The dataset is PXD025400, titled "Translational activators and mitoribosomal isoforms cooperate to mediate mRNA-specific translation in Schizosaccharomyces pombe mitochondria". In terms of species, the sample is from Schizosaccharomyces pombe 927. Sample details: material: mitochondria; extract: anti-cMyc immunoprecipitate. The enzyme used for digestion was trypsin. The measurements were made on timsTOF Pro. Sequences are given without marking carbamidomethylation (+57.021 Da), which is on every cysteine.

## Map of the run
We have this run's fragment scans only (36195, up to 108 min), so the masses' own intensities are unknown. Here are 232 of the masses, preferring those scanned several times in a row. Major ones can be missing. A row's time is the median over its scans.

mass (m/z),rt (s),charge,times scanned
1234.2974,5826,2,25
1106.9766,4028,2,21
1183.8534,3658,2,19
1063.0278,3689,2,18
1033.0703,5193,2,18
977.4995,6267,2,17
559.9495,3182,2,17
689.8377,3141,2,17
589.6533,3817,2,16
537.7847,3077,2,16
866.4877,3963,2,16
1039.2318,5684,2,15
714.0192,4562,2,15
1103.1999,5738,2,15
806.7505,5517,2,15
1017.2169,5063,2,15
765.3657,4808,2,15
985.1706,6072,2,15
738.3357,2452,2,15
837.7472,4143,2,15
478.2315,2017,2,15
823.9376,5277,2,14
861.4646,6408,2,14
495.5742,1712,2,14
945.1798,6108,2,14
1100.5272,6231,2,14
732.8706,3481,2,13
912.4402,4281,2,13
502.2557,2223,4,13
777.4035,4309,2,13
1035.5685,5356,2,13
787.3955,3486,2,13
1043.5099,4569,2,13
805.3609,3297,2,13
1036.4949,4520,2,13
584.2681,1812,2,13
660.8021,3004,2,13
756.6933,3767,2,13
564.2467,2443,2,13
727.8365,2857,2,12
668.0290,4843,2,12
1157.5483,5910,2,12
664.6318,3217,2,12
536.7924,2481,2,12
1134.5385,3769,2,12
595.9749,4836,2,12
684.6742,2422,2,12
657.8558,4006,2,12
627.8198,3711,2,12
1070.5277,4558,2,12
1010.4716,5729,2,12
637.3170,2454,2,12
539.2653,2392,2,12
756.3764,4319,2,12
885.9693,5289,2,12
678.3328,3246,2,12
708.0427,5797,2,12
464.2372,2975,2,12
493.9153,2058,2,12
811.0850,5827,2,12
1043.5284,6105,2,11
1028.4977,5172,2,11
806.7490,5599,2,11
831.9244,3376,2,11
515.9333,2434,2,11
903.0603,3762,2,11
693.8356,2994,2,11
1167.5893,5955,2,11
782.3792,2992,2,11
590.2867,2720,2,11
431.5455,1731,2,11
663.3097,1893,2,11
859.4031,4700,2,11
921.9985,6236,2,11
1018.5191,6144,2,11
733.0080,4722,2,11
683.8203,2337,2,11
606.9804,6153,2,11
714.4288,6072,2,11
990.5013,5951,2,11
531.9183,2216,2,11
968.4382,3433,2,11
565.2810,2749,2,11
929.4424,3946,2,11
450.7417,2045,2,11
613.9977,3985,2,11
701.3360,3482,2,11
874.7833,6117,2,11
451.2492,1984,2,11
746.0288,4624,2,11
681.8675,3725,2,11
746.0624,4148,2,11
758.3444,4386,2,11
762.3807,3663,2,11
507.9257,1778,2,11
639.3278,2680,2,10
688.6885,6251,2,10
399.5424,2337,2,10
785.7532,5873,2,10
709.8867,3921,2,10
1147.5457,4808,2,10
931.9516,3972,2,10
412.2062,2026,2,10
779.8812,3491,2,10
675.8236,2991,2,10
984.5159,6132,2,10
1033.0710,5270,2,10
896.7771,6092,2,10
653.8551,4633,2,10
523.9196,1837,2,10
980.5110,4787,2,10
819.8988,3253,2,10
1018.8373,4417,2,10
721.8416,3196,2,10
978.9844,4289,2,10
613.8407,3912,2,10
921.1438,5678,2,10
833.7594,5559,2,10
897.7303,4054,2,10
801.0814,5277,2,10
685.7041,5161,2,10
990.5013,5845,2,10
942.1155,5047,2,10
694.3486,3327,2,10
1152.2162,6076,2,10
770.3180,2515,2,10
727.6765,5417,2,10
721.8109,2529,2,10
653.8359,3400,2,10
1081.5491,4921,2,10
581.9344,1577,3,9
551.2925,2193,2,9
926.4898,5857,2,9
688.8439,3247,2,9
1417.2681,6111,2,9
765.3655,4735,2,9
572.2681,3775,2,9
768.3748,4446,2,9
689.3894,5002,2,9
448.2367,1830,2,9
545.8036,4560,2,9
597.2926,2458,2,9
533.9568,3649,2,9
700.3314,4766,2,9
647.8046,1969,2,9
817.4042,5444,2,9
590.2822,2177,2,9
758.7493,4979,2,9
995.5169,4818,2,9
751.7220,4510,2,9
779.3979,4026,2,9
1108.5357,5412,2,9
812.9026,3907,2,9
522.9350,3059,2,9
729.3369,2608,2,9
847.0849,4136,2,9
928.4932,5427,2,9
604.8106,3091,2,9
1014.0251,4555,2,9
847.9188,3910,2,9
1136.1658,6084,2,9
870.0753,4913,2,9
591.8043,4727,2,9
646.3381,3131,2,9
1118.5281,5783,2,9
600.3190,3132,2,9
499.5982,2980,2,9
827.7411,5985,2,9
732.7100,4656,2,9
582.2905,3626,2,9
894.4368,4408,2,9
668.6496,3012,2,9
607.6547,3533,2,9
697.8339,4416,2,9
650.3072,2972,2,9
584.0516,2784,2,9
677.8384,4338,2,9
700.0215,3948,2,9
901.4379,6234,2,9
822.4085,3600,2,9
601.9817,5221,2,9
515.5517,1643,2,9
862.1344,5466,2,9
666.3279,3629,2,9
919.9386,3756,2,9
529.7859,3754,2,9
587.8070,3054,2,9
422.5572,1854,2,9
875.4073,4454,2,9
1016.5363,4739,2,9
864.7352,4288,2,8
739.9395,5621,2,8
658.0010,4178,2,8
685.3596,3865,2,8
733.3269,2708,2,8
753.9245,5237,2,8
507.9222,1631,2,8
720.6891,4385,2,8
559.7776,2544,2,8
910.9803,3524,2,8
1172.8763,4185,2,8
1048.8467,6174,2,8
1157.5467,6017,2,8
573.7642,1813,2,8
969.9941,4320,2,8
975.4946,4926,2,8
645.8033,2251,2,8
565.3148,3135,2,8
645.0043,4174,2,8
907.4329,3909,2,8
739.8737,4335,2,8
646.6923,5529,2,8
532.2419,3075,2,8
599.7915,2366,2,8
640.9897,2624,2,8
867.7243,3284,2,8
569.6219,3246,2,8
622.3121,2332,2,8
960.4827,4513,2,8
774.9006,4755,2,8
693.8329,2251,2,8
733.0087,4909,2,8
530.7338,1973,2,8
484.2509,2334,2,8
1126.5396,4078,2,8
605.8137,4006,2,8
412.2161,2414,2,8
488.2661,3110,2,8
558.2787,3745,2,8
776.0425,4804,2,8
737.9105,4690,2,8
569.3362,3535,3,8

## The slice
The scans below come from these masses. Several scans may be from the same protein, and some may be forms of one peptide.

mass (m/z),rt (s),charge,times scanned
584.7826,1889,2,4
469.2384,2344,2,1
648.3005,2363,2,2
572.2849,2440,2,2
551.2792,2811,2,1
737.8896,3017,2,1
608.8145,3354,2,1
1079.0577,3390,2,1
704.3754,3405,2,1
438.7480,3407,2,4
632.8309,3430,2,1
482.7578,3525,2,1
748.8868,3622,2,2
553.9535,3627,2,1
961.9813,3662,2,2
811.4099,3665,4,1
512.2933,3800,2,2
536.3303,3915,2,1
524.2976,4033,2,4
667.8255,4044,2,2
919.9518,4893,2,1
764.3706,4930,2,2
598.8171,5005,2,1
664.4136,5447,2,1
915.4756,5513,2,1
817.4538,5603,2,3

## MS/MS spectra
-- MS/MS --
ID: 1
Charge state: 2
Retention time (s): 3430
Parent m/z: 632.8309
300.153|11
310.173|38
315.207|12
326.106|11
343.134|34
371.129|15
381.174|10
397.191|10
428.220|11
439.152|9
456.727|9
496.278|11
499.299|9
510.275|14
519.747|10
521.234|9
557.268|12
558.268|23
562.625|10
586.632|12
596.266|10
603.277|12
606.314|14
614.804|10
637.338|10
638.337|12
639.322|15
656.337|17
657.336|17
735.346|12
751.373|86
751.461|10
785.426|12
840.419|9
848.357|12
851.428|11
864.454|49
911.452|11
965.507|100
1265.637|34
Top candidate: DAITLNNNVYK (almost certain)
Source protein: Phospholipid-transporting ATPase neo1 (neo1, Q10309)
Peak assignments:
  300.15 b3
  310.17 y2
  343.13 int(NNN)
  496.28 b5-H2O
  637.34 y5
  751.37 y6
  864.45 y7
  965.51 y8

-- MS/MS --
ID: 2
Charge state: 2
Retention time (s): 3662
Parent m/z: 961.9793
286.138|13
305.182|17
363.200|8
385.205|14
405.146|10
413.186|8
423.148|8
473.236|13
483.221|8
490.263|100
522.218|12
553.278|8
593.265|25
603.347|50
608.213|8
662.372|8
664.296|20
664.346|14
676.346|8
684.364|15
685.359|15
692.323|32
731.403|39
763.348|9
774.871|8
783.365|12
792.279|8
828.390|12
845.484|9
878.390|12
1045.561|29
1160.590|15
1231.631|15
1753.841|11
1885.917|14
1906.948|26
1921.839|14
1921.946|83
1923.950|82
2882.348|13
Top candidate: VAVDSGYADNSLQIGQTGK (highly likely)
Source protein: Probable electron transfer flavoprotein subunit alpha, mitochondrial (SPAC27D7.06, P78790)
Peak assignments:
  286.14 int(AVD)
  305.18 y3
  385.21 b4
  423.15 int(DSGY)
  473.24 y5-NH3
  490.26 y5
  603.35 y6
  692.32 b7
  731.40 y7
  878.39 b9
  1045.56 y10
  1160.59 y11
  1231.63 y12

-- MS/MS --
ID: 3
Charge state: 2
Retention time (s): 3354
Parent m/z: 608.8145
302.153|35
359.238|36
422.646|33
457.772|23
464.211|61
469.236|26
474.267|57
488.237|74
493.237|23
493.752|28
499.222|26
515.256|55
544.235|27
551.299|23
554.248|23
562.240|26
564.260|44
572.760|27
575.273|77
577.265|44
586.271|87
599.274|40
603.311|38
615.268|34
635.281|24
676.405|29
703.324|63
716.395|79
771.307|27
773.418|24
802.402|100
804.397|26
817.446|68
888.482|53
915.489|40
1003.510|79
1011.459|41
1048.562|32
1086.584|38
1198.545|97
Top candidate: MGIIVQSPDEK (almost certain)
Source protein: Phospholipid-transporting ATPase neo1 (neo1, Q10309)
Peak assignments:
  302.15 b3
  488.24 y4
  575.27 y5
  703.32 y6
  802.40 y7
  915.49 y8

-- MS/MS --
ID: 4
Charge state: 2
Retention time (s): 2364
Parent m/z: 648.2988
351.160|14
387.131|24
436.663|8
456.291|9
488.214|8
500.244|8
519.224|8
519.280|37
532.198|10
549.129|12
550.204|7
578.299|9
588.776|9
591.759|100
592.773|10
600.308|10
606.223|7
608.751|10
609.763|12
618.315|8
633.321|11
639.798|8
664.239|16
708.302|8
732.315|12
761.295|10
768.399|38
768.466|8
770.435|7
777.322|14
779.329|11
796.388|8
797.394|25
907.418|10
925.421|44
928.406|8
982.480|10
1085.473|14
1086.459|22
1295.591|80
Top candidate: IPCEYNPSSTK (almost certain)
Source protein: Chitobiosyldiphosphodolichol beta-mannosyltransferase (alg1, O13933)
Peak assignments:
  387.13 int(PCE)
  519.28 y5
  591.76 y10++
  633.32 y6
  639.80 precursor-NH3++
  664.24 int(PCEYN)
  761.30 int(PCEYNP)
  777.32 b6
  796.39 y7
  907.42 y8-H2O
  925.42 y8
  1085.47 y9
  1295.59 precursor

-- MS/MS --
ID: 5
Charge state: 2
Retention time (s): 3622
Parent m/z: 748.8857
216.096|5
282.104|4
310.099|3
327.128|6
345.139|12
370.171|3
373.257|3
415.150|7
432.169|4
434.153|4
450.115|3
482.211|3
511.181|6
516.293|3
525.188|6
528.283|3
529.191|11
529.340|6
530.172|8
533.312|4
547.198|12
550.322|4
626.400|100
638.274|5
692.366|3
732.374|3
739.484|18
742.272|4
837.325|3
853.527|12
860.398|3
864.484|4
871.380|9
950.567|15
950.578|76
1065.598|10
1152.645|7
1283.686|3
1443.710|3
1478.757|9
Top candidate: NTESDPNLPGVVVR (almost certain)
Source protein: Phospholipid-transporting ATPase neo1 (neo1, Q10309)
Peak assignments:
  216.10 b2
  327.13 b3-H2O
  345.14 b3
  373.26 y3
  415.15 b4-NH3
  432.17 b4
  529.19 b5-H2O
  529.34 y5
  530.17 b5-NH3
  533.31 y10++
  547.20 b5
  626.40 y6
  739.48 y7
  853.53 y8
  871.38 b8
  950.58 y9
  1065.60 y10
  1152.65 y11

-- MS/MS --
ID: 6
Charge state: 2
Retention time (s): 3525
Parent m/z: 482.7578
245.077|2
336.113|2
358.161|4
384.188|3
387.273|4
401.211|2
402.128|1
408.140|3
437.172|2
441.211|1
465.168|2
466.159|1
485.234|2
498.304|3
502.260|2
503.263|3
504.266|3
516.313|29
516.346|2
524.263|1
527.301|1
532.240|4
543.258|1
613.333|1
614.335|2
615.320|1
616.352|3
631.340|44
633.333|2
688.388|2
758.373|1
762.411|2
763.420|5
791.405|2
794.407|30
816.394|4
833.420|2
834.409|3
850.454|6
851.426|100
Top candidate: IGYDELVR (almost certain)
Source protein: Ubiquitin fusion degradation protein 1 (ufd1, O42915)
Peak assignments:
  245.08 int(DE)
  358.16 int(DEL)
  387.27 y3
  408.14 int(YDE)
  498.30 y4-H2O
  516.31 y4
  613.33 y5-H2O
  631.34 y5
  794.41 y6
  833.42 y7-H2O
  834.41 y7-NH3
  851.43 y7

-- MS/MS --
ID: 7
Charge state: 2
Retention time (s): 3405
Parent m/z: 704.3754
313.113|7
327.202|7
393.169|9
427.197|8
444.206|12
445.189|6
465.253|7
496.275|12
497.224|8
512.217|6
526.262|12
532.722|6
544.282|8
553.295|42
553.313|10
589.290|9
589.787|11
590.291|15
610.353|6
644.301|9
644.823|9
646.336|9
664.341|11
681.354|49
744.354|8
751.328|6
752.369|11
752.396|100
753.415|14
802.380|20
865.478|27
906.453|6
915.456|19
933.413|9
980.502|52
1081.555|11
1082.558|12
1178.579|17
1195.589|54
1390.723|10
Top candidate: VINTDIAQGSYVK (almost certain)
Source protein: Ubiquitin fusion degradation protein 1 (ufd1, O42915)
Peak assignments:
  327.20 b3
  444.21 int(INTD)
  496.28 y4
  553.30 y5
  589.29 y11-H2O++
  589.79 y11-NH3++
  590.29 y11-NH3++ 13C
  646.34 y12-NH3++
  681.35 y6
  752.40 y7
  865.48 y8
  980.50 y9
  1081.56 y10
  1082.56 y10 13C
  1178.58 y11-NH3
  1195.59 y11

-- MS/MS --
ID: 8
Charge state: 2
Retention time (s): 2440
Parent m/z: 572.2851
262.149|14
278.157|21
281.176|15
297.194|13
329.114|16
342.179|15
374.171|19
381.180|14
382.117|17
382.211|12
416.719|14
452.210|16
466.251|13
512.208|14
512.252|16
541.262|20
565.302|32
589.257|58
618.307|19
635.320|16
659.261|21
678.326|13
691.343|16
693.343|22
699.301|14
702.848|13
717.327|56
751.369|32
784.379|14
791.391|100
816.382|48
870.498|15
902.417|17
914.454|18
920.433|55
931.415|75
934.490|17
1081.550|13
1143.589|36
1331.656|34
Top candidate: VIDVQPDDSR (almost certain)
Source protein: Ubiquitin fusion degradation protein 1 (ufd1, O42915)
Peak assignments:
  262.15 y2
  589.26 y5
  699.30 y6-H2O
  717.33 y6
  816.38 y7
  931.42 y8

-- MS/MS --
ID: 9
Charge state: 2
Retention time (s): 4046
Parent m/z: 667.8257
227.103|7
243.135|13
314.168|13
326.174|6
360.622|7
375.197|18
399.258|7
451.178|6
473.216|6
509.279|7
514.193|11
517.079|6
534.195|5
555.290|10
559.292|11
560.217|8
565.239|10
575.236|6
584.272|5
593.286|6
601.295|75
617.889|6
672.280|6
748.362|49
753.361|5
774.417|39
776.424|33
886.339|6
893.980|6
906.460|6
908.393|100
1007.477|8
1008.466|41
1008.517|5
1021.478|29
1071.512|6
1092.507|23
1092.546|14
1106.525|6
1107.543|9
Top candidate: LEAICFPEAER (almost certain)
Source protein: Uncharacterized N-acetyltransferase C9.02c (SPAC9.02c, Q9UT25)
Peak assignments:
  227.10 int(PE)
  243.14 b2
  314.17 b3
  375.20 y3
  584.27 y5-NH3
  601.30 y5
  748.36 y6
  908.39 y7
  1021.48 y8
  1092.51 y9

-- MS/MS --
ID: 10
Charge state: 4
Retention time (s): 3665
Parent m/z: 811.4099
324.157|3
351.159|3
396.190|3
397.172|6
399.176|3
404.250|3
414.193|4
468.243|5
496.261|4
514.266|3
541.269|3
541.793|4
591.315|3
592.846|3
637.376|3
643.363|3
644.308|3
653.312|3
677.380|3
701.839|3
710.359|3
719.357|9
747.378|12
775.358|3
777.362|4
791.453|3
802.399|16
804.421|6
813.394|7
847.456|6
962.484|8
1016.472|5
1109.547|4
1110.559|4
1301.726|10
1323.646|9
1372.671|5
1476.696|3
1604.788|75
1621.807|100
Top candidate: unassigned

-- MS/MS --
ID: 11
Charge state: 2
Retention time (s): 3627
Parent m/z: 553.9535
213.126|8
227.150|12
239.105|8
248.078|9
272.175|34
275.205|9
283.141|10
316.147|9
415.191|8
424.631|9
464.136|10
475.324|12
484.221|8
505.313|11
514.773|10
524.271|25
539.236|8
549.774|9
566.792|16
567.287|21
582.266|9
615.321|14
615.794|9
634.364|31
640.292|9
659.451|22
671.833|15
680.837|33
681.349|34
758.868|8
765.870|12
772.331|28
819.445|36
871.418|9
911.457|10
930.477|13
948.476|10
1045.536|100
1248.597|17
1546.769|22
Top candidate: no confident match

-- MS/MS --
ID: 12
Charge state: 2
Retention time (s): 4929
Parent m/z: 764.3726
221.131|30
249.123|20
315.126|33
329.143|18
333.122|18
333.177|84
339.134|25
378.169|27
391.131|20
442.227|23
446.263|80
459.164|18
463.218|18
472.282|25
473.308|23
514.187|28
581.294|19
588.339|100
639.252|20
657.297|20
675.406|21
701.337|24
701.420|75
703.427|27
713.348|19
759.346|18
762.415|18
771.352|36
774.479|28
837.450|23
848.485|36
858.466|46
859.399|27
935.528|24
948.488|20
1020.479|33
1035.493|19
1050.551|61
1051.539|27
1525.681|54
Top candidate: GEQYDSFLDNVIK (almost certain)
Source protein: NAD-dependent malic enzyme (mae2, P40375)
Peak assignments:
  315.13 b3
  329.14 int(DNV)
  442.23 int(LDNV)
  463.22 int(DSFL)
  473.31 y4
  588.34 y5
  701.42 y6
  848.49 y7
  935.53 y8
  1050.55 y9

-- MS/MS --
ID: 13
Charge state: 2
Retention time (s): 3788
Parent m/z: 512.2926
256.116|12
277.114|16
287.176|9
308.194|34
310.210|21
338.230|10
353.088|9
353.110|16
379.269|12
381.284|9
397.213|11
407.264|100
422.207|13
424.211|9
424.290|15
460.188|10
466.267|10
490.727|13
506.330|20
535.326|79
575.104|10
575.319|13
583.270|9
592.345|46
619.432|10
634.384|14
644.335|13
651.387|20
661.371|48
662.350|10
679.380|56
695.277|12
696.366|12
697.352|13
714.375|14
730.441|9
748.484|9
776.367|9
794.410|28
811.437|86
Top candidate: VIPPIVQGSN (highly likely)
Source protein: Chitobiosyldiphosphodolichol beta-mannosyltransferase (alg1, O13933)
Peak assignments:
  277.11 y3
  308.19 int(IPP)
  310.21 b3
  379.27 a4
  407.26 b4
  535.33 int(PPIVQ)
  592.35 int(PPIVQG)
  696.37 y7-H2O
  697.35 y7-NH3
  714.38 y7
  730.44 b7-NH3
  794.41 y8-NH3
  811.44 y8

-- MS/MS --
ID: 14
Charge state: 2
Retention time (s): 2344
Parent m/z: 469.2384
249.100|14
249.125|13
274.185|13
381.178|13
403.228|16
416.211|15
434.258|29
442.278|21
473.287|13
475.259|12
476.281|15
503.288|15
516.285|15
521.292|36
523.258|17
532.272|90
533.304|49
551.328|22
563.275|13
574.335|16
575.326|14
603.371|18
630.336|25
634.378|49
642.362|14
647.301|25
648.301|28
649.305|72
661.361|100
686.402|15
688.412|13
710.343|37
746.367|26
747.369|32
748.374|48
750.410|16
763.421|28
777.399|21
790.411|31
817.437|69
Top candidate: FEGAGTSLR (almost certain)
Source protein: Ubiquitin fusion degradation protein 1 (ufd1, O42915)
Peak assignments:
  249.13 a2
  476.28 y4
  516.29 y5-NH3
  533.30 y5
  661.36 y7
  790.41 y8
Apparently also in the isolation window: GMVDEEVR, charge 2, m/z 467.72; its peaks: y3 403.23, y4 532.27, y5 647.30, y6 746.37

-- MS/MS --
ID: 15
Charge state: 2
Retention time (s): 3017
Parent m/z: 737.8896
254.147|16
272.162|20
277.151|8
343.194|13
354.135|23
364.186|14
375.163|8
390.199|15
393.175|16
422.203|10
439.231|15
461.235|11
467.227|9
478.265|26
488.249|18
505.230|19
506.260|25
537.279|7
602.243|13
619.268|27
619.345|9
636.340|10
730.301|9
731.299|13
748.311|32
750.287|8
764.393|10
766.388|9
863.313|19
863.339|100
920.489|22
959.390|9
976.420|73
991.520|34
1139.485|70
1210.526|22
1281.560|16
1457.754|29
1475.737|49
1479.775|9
Top candidate: QQNIAGVQGTMVTK (highly likely)
Source protein: Ubiquitin fusion degradation protein 1 (ufd1, O42915)
Peak assignments:
  354.14 b3-NH3
  461.24 y4-NH3
  467.23 b4-NH3
  478.27 y4
  537.28 b5-H2O
  636.34 y6
  764.39 y7
  920.49 y9
  991.52 y10

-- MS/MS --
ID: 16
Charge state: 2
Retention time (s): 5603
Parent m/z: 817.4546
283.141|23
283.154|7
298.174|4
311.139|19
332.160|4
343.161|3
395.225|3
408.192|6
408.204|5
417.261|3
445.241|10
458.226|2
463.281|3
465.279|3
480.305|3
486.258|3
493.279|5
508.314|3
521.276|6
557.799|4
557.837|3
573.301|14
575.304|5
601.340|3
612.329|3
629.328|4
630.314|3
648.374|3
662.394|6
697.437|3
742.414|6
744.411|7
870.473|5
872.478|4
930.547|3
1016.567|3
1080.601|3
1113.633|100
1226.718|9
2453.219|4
Top candidate: FYPIPSLPAYLQPK (highly likely)
Source protein: Chitobiosyldiphosphodolichol beta-mannosyltransferase (alg1, O13933)
Peak assignments:
  283.14 a2
  311.14 b2
  332.16 int(PAY)
  408.19 b3
  465.28 y8++
  493.28 a4
  508.31 int(PIPSL)
  521.28 b4
  573.30 int(PAYLQ)
  629.33 int(PSLPAY)
  648.37 y5
  662.39 y12++
  1113.63 y10
  1226.72 y11

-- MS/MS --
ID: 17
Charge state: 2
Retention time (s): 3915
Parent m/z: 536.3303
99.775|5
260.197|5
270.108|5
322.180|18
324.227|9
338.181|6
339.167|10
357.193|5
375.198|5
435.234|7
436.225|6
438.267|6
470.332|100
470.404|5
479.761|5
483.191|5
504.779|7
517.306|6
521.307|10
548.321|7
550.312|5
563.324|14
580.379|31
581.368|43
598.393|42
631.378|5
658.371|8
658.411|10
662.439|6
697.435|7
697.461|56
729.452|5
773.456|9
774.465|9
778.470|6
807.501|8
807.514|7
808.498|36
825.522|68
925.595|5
Top candidate: FVQVQPLIK (almost certain)
Source protein: Cytochrome c oxidase assembly protein cox18, mitochondrial (cox18, O94587)
Peak assignments:
  260.20 y2
  324.23 int(PLI)
  357.19 b3-H2O
  375.20 b3
  470.33 y4
  581.37 y5-NH3
  598.39 y5
  697.46 y6
  808.50 y7-NH3
  825.52 y7

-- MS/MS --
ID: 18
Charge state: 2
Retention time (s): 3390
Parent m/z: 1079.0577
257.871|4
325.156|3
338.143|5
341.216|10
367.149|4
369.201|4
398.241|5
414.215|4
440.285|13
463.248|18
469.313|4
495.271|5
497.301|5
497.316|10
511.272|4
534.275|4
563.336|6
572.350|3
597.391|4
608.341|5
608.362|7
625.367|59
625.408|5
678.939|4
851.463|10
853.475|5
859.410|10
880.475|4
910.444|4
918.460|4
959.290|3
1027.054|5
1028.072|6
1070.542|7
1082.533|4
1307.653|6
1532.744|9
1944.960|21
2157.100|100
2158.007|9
Top candidate: VIQVGQPEPQYGNNAVTNTK (highly likely)
Source protein: Phospholipid-transporting ATPase neo1 (neo1, Q10309)
Peak assignments:
  341.22 b3
  398.24 int(IQVG)
  440.29 b4
  463.25 y4
  469.31 a5
  497.32 b5
  608.34 b6-NH3
  625.37 b6
  851.46 b8
  859.41 y16++
  918.46 y9
  1070.54 precursor-NH3++
  1532.74 y14
  1944.96 y18
  2157.10 precursor

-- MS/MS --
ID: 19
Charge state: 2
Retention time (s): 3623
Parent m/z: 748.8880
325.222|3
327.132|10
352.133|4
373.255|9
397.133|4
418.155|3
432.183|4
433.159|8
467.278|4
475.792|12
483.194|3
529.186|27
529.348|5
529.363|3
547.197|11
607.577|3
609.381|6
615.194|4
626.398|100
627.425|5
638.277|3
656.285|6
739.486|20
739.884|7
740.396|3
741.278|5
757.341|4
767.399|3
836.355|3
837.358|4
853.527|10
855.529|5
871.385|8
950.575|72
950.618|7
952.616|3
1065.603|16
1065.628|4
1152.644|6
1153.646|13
The same precursor as scan 5 and at about the same time. The peaks in common include scan 5's y3, y5, y6, y7, y8, y9, y10 and y11.
Top candidate: NTESDPNLPGVVVR (almost certain)
Source protein: Phospholipid-transporting ATPase neo1 (neo1, Q10309)
Peak assignments:
  327.13 b3-H2O
  373.26 y3
  433.16 int(TESD)
  467.28 y9-NH3++
  475.79 y9++
  529.19 b5-H2O
  529.35 y5
  547.20 b5
  609.38 y6-NH3
  626.40 y6
  739.49 y7
  739.88 precursor-H2O++
  741.28 b7-NH3
  853.53 y8
  871.39 b8
  950.58 y9
  1065.60 y10
  1152.64 y11

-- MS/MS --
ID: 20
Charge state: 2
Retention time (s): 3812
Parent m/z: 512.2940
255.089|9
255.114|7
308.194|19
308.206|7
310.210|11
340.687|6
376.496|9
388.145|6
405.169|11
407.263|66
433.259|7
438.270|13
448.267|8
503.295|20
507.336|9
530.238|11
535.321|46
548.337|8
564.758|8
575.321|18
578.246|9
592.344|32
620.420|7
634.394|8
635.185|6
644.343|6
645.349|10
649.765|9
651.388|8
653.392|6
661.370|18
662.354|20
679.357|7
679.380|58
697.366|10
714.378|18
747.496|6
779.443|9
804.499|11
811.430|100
Same precursor as scan 13 and at about the same time. The peaks in common include that scan's b3, b4, y7 and y8.
Top candidate: VIPPIVQGSN (almost certain)
Source protein: Chitobiosyldiphosphodolichol beta-mannosyltransferase (alg1, O13933)
Peak assignments:
  308.19 int(IPP)
  310.21 b3
  388.15 y4-NH3
  405.17 y4
  407.26 b4
  438.27 int(PIVQ)
  503.30 precursor-H2O++
  535.32 int(PPIVQ)
  592.34 int(PPIVQG)
  714.38 y7
  804.50 b8
  811.43 y8

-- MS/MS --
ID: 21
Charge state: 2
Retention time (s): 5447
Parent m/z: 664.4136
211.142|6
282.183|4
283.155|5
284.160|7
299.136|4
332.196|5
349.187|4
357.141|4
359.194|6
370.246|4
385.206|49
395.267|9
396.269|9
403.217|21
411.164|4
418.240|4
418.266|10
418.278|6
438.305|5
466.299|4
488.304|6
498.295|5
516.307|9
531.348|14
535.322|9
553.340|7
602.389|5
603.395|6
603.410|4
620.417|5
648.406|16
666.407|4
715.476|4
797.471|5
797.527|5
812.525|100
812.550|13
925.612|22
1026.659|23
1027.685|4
Top candidate: STITLPIAIASLK (almost certain)
Source protein: Cytochrome c oxidase assembly protein cox18, mitochondrial (cox18, O94587)
Peak assignments:
  211.14 int(LP)
  282.18 int(PIA)
  284.16 b3-H2O
  385.21 b4-H2O
  395.27 int(LPIA)
  403.22 b4
  418.27 y4
  498.30 b5-H2O
  516.31 b5
  531.35 y5
  602.39 y6
  715.48 y7
  797.47 b8
  812.53 y8
  925.61 y9
  1026.66 y10

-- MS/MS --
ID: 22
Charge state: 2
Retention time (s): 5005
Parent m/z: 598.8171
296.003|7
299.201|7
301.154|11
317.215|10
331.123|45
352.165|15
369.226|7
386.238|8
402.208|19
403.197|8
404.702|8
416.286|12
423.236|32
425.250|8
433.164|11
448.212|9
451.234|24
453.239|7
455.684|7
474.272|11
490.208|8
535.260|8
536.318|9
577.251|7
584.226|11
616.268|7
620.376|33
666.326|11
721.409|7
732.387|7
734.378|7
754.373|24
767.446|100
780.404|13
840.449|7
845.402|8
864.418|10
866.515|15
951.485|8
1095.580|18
Top candidate: TGGDVFGFVIGK (almost certain)
Source protein: Probable electron transfer flavoprotein subunit alpha, mitochondrial (SPAC27D7.06, P78790)
Peak assignments:
  317.22 y3
  331.12 b4
  352.17 int(FGF)
  416.29 y4
  425.25 y8-NH3++
  451.23 int(VFGF)
  577.25 b6
  616.27 b7-H2O
  620.38 y6
  767.45 y7
  866.52 y8
  1095.58 y11

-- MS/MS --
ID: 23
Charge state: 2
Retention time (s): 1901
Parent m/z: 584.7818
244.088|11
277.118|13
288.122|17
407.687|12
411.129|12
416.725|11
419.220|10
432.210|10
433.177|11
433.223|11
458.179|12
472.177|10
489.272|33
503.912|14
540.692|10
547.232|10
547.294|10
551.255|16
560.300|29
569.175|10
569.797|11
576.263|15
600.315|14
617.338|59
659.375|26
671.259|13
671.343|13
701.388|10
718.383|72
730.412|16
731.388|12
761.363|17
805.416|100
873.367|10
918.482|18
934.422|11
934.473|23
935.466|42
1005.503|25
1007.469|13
Top candidate: YAESTQSINR (almost certain)
Source protein: Large ribosomal subunit protein uL3A (rpl301, P40372) (or a close relative)
Peak assignments:
  288.12 int(AES)
  433.18 b4-H2O
  489.27 y4
  576.26 precursor-NH3++
  600.32 y5-NH3
  617.34 y5
  718.38 y6
  805.42 y7
  934.47 y8
  1005.50 y9

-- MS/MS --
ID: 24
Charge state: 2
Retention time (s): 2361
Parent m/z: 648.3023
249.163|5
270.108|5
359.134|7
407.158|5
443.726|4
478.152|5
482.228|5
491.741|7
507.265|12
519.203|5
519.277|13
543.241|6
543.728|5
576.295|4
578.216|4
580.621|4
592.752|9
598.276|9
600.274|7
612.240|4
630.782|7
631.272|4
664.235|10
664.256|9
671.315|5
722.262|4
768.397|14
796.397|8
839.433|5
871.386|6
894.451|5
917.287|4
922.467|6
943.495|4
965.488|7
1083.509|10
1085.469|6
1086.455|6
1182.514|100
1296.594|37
Same precursor as scan 4 and at about the same time. The peaks in common include that scan's y5, y7 and y9.
Top candidate: IPCEYNPSSTK (highly likely)
Source protein: Chitobiosyldiphosphodolichol beta-mannosyltransferase (alg1, O13933)
Peak assignments:
  407.16 int(EYN)
  519.28 y5
  543.24 y9++
  796.40 y7
  1085.47 y9
  1182.51 y10

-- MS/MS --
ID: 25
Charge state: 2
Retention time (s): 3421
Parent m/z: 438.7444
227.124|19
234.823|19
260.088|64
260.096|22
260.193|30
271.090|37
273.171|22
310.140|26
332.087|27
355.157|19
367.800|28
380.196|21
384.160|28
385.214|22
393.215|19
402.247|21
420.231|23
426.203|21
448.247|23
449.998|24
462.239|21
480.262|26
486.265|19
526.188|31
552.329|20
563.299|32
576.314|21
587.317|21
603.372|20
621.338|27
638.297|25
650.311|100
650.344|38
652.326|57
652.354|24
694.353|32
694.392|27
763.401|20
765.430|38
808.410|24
Top candidate: LLSDGMLK (more likely than not)
Source protein: NAD-dependent malic enzyme (mae2, P40375), if the peptide is right
Peak assignments:
  260.19 y2
  486.27 b5
  650.31 y6
  763.40 y7

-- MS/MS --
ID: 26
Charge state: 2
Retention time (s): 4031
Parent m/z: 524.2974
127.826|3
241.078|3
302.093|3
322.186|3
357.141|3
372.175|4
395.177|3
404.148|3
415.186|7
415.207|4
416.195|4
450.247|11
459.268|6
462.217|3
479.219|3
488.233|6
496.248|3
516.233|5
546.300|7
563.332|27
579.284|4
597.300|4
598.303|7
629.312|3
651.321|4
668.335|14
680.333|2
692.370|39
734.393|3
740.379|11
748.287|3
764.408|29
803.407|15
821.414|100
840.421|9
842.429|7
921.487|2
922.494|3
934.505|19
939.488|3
Top candidate: LIEELQFR (almost certain)
Source protein: Uncharacterized N-acetyltransferase C9.02c (SPAC9.02c, Q9UT25)
Peak assignments:
  322.19 y2
  372.18 int(IEE)
  450.25 y3
  546.30 y4-NH3
  563.33 y4
  692.37 y5
  803.41 y6-H2O
  821.41 y6
  934.51 y7

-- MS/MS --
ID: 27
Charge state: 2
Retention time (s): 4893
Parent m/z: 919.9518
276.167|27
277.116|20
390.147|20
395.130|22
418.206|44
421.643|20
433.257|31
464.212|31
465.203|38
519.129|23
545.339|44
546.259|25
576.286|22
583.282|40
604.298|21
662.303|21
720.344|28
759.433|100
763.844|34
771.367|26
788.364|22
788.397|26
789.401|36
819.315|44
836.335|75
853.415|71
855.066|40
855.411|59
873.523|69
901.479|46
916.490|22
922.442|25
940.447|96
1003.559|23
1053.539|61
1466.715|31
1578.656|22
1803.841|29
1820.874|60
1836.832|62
Top candidate: STFEQNEMIDVIGVTR (highly likely)
Source protein: Large ribosomal subunit protein uL3A (rpl301, P40372) (or a close relative)
Peak assignments:
  276.17 y2
  465.20 b4
  545.34 y5
  759.43 y7
  819.32 b7-NH3
  836.34 b7
  1003.56 y9

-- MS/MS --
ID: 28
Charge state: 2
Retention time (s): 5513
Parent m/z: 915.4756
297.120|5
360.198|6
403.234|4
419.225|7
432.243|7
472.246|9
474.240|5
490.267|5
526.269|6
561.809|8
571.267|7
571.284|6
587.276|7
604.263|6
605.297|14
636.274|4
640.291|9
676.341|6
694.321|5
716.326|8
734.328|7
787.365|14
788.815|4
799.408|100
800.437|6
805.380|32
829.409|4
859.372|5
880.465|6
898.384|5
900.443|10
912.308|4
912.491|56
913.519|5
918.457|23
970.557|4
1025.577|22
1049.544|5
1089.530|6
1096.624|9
Top candidate: SLFAADEALLPDLNNAR (almost certain)
Source protein: NAD-dependent malic enzyme (mae2, P40375)
Peak assignments:
  360.20 y3
  403.23 int(LFAA)
  419.23 b4
  474.24 y4
  490.27 b5
  587.28 b6-H2O
  605.30 b6
  716.33 b7-H2O
  734.33 b7
  787.37 b8-H2O
  799.41 y7
  805.38 b8
  900.44 b9-H2O
  912.49 y8
  918.46 b9
  1025.58 y9
  1096.62 y10

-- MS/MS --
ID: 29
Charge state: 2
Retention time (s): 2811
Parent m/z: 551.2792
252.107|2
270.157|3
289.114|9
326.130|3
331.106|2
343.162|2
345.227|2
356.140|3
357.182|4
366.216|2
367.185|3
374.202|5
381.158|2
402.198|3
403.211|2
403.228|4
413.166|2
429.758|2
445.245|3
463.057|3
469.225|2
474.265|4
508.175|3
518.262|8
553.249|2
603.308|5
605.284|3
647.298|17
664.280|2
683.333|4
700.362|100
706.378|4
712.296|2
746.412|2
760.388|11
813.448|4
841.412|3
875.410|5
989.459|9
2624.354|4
Top candidate: SSNIPEELGR (almost certain)
Source protein: Phospholipid-transporting ATPase neo1 (neo1, Q10309)
Peak assignments:
  289.11 b3
  345.23 y3
  374.20 a4
  402.20 b4
  474.27 y4
  603.31 y5
  683.33 y6-NH3
  700.36 y6
  813.45 y7

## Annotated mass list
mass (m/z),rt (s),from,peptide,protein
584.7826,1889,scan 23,YAESTQSINR,rpl301 (or a close relative)
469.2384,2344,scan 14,FEGAGTSLR,ufd1
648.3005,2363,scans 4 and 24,IPCEYNPSSTK,alg1
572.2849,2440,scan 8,VIDVQPDDSR,ufd1
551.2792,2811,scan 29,SSNIPEELGR,neo1
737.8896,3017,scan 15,QQNIAGVQGTMVTK,ufd1
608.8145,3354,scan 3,MGIIVQSPDEK,neo1
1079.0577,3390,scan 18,VIQVGQPEPQYGNNAVTNTK,neo1
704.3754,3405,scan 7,VINTDIAQGSYVK,ufd1
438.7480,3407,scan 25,LLSDGMLK (uncertain),"mae2, if the peptide is right"
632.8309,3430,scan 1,DAITLNNNVYK,neo1
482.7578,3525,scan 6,IGYDELVR,ufd1
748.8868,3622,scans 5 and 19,NTESDPNLPGVVVR,neo1
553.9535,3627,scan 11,unlabelled,-
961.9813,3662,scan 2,VAVDSGYADNSLQIGQTGK,SPAC27D7.06
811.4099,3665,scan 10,unlabelled,-
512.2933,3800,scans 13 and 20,VIPPIVQGSN,alg1
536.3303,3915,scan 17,FVQVQPLIK,cox18
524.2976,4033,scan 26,LIEELQFR,SPAC9.02c
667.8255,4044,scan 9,LEAICFPEAER,SPAC9.02c
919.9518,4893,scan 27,STFEQNEMIDVIGVTR,rpl301 (or a close relative)
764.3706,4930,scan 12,GEQYDSFLDNVIK,mae2
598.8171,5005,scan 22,TGGDVFGFVIGK,SPAC27D7.06
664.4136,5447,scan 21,STITLPIAIASLK,cox18
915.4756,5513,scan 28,SLFAADEALLPDLNNAR,mae2
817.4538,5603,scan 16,FYPIPSLPAYLQPK,alg1

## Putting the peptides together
- Scans 1, 3, 5, 18, 19 and 29: 5 peptides of Phospholipid-transporting ATPase neo1 (neo1, Q10309). These scans cover residues 79-98, 378-401, 511-521 and 535-545 of its 1033 residues.
- Scans 2 and 22: 2 peptides of Probable electron transfer flavoprotein subunit alpha, mitochondrial (SPAC27D7.06, P78790). These scans cover residues 55-66 and 261-279 of its 341 residues.
- Scans 4, 13, 16, 20 and 24: 3 peptides of Chitobiosyldiphosphodolichol beta-mannosyltransferase (alg1, O13933). These scans cover residues 78-91, 235-245 and 415-424 of its 424 residues.
- Scans 6, 7, 8, 14 and 15: 5 peptides of Ubiquitin fusion degradation protein 1 (ufd1, O42915). These scans cover residues 124-136, 183-192, 221-242 and 312-320 of its 342 residues.
- Scans 9 and 26: 2 peptides of Uncharacterized N-acetyltransferase C9.02c (SPAC9.02c, Q9UT25). These scans cover residues 18-28 and 107-114 of its 165 residues.
- Scans 12 and 28: 2 peptides of NAD-dependent malic enzyme (mae2, P40375). These scans cover residues 222-234 and 501-517 of its 565 residues. Scan 25 may belong here too.
- Scans 17 and 21: 2 peptides of Cytochrome c oxidase assembly protein cox18, mitochondrial (cox18, O94587). These scans cover residues 27-39 and 44-52 of its 202 residues.
- Scans 23 and 27: 2 peptides of Large ribosomal subunit protein uL3A (rpl301, P40372). These scans cover residues 137-146 and 207-222 of its 388 residues. Each could also come from a close relative.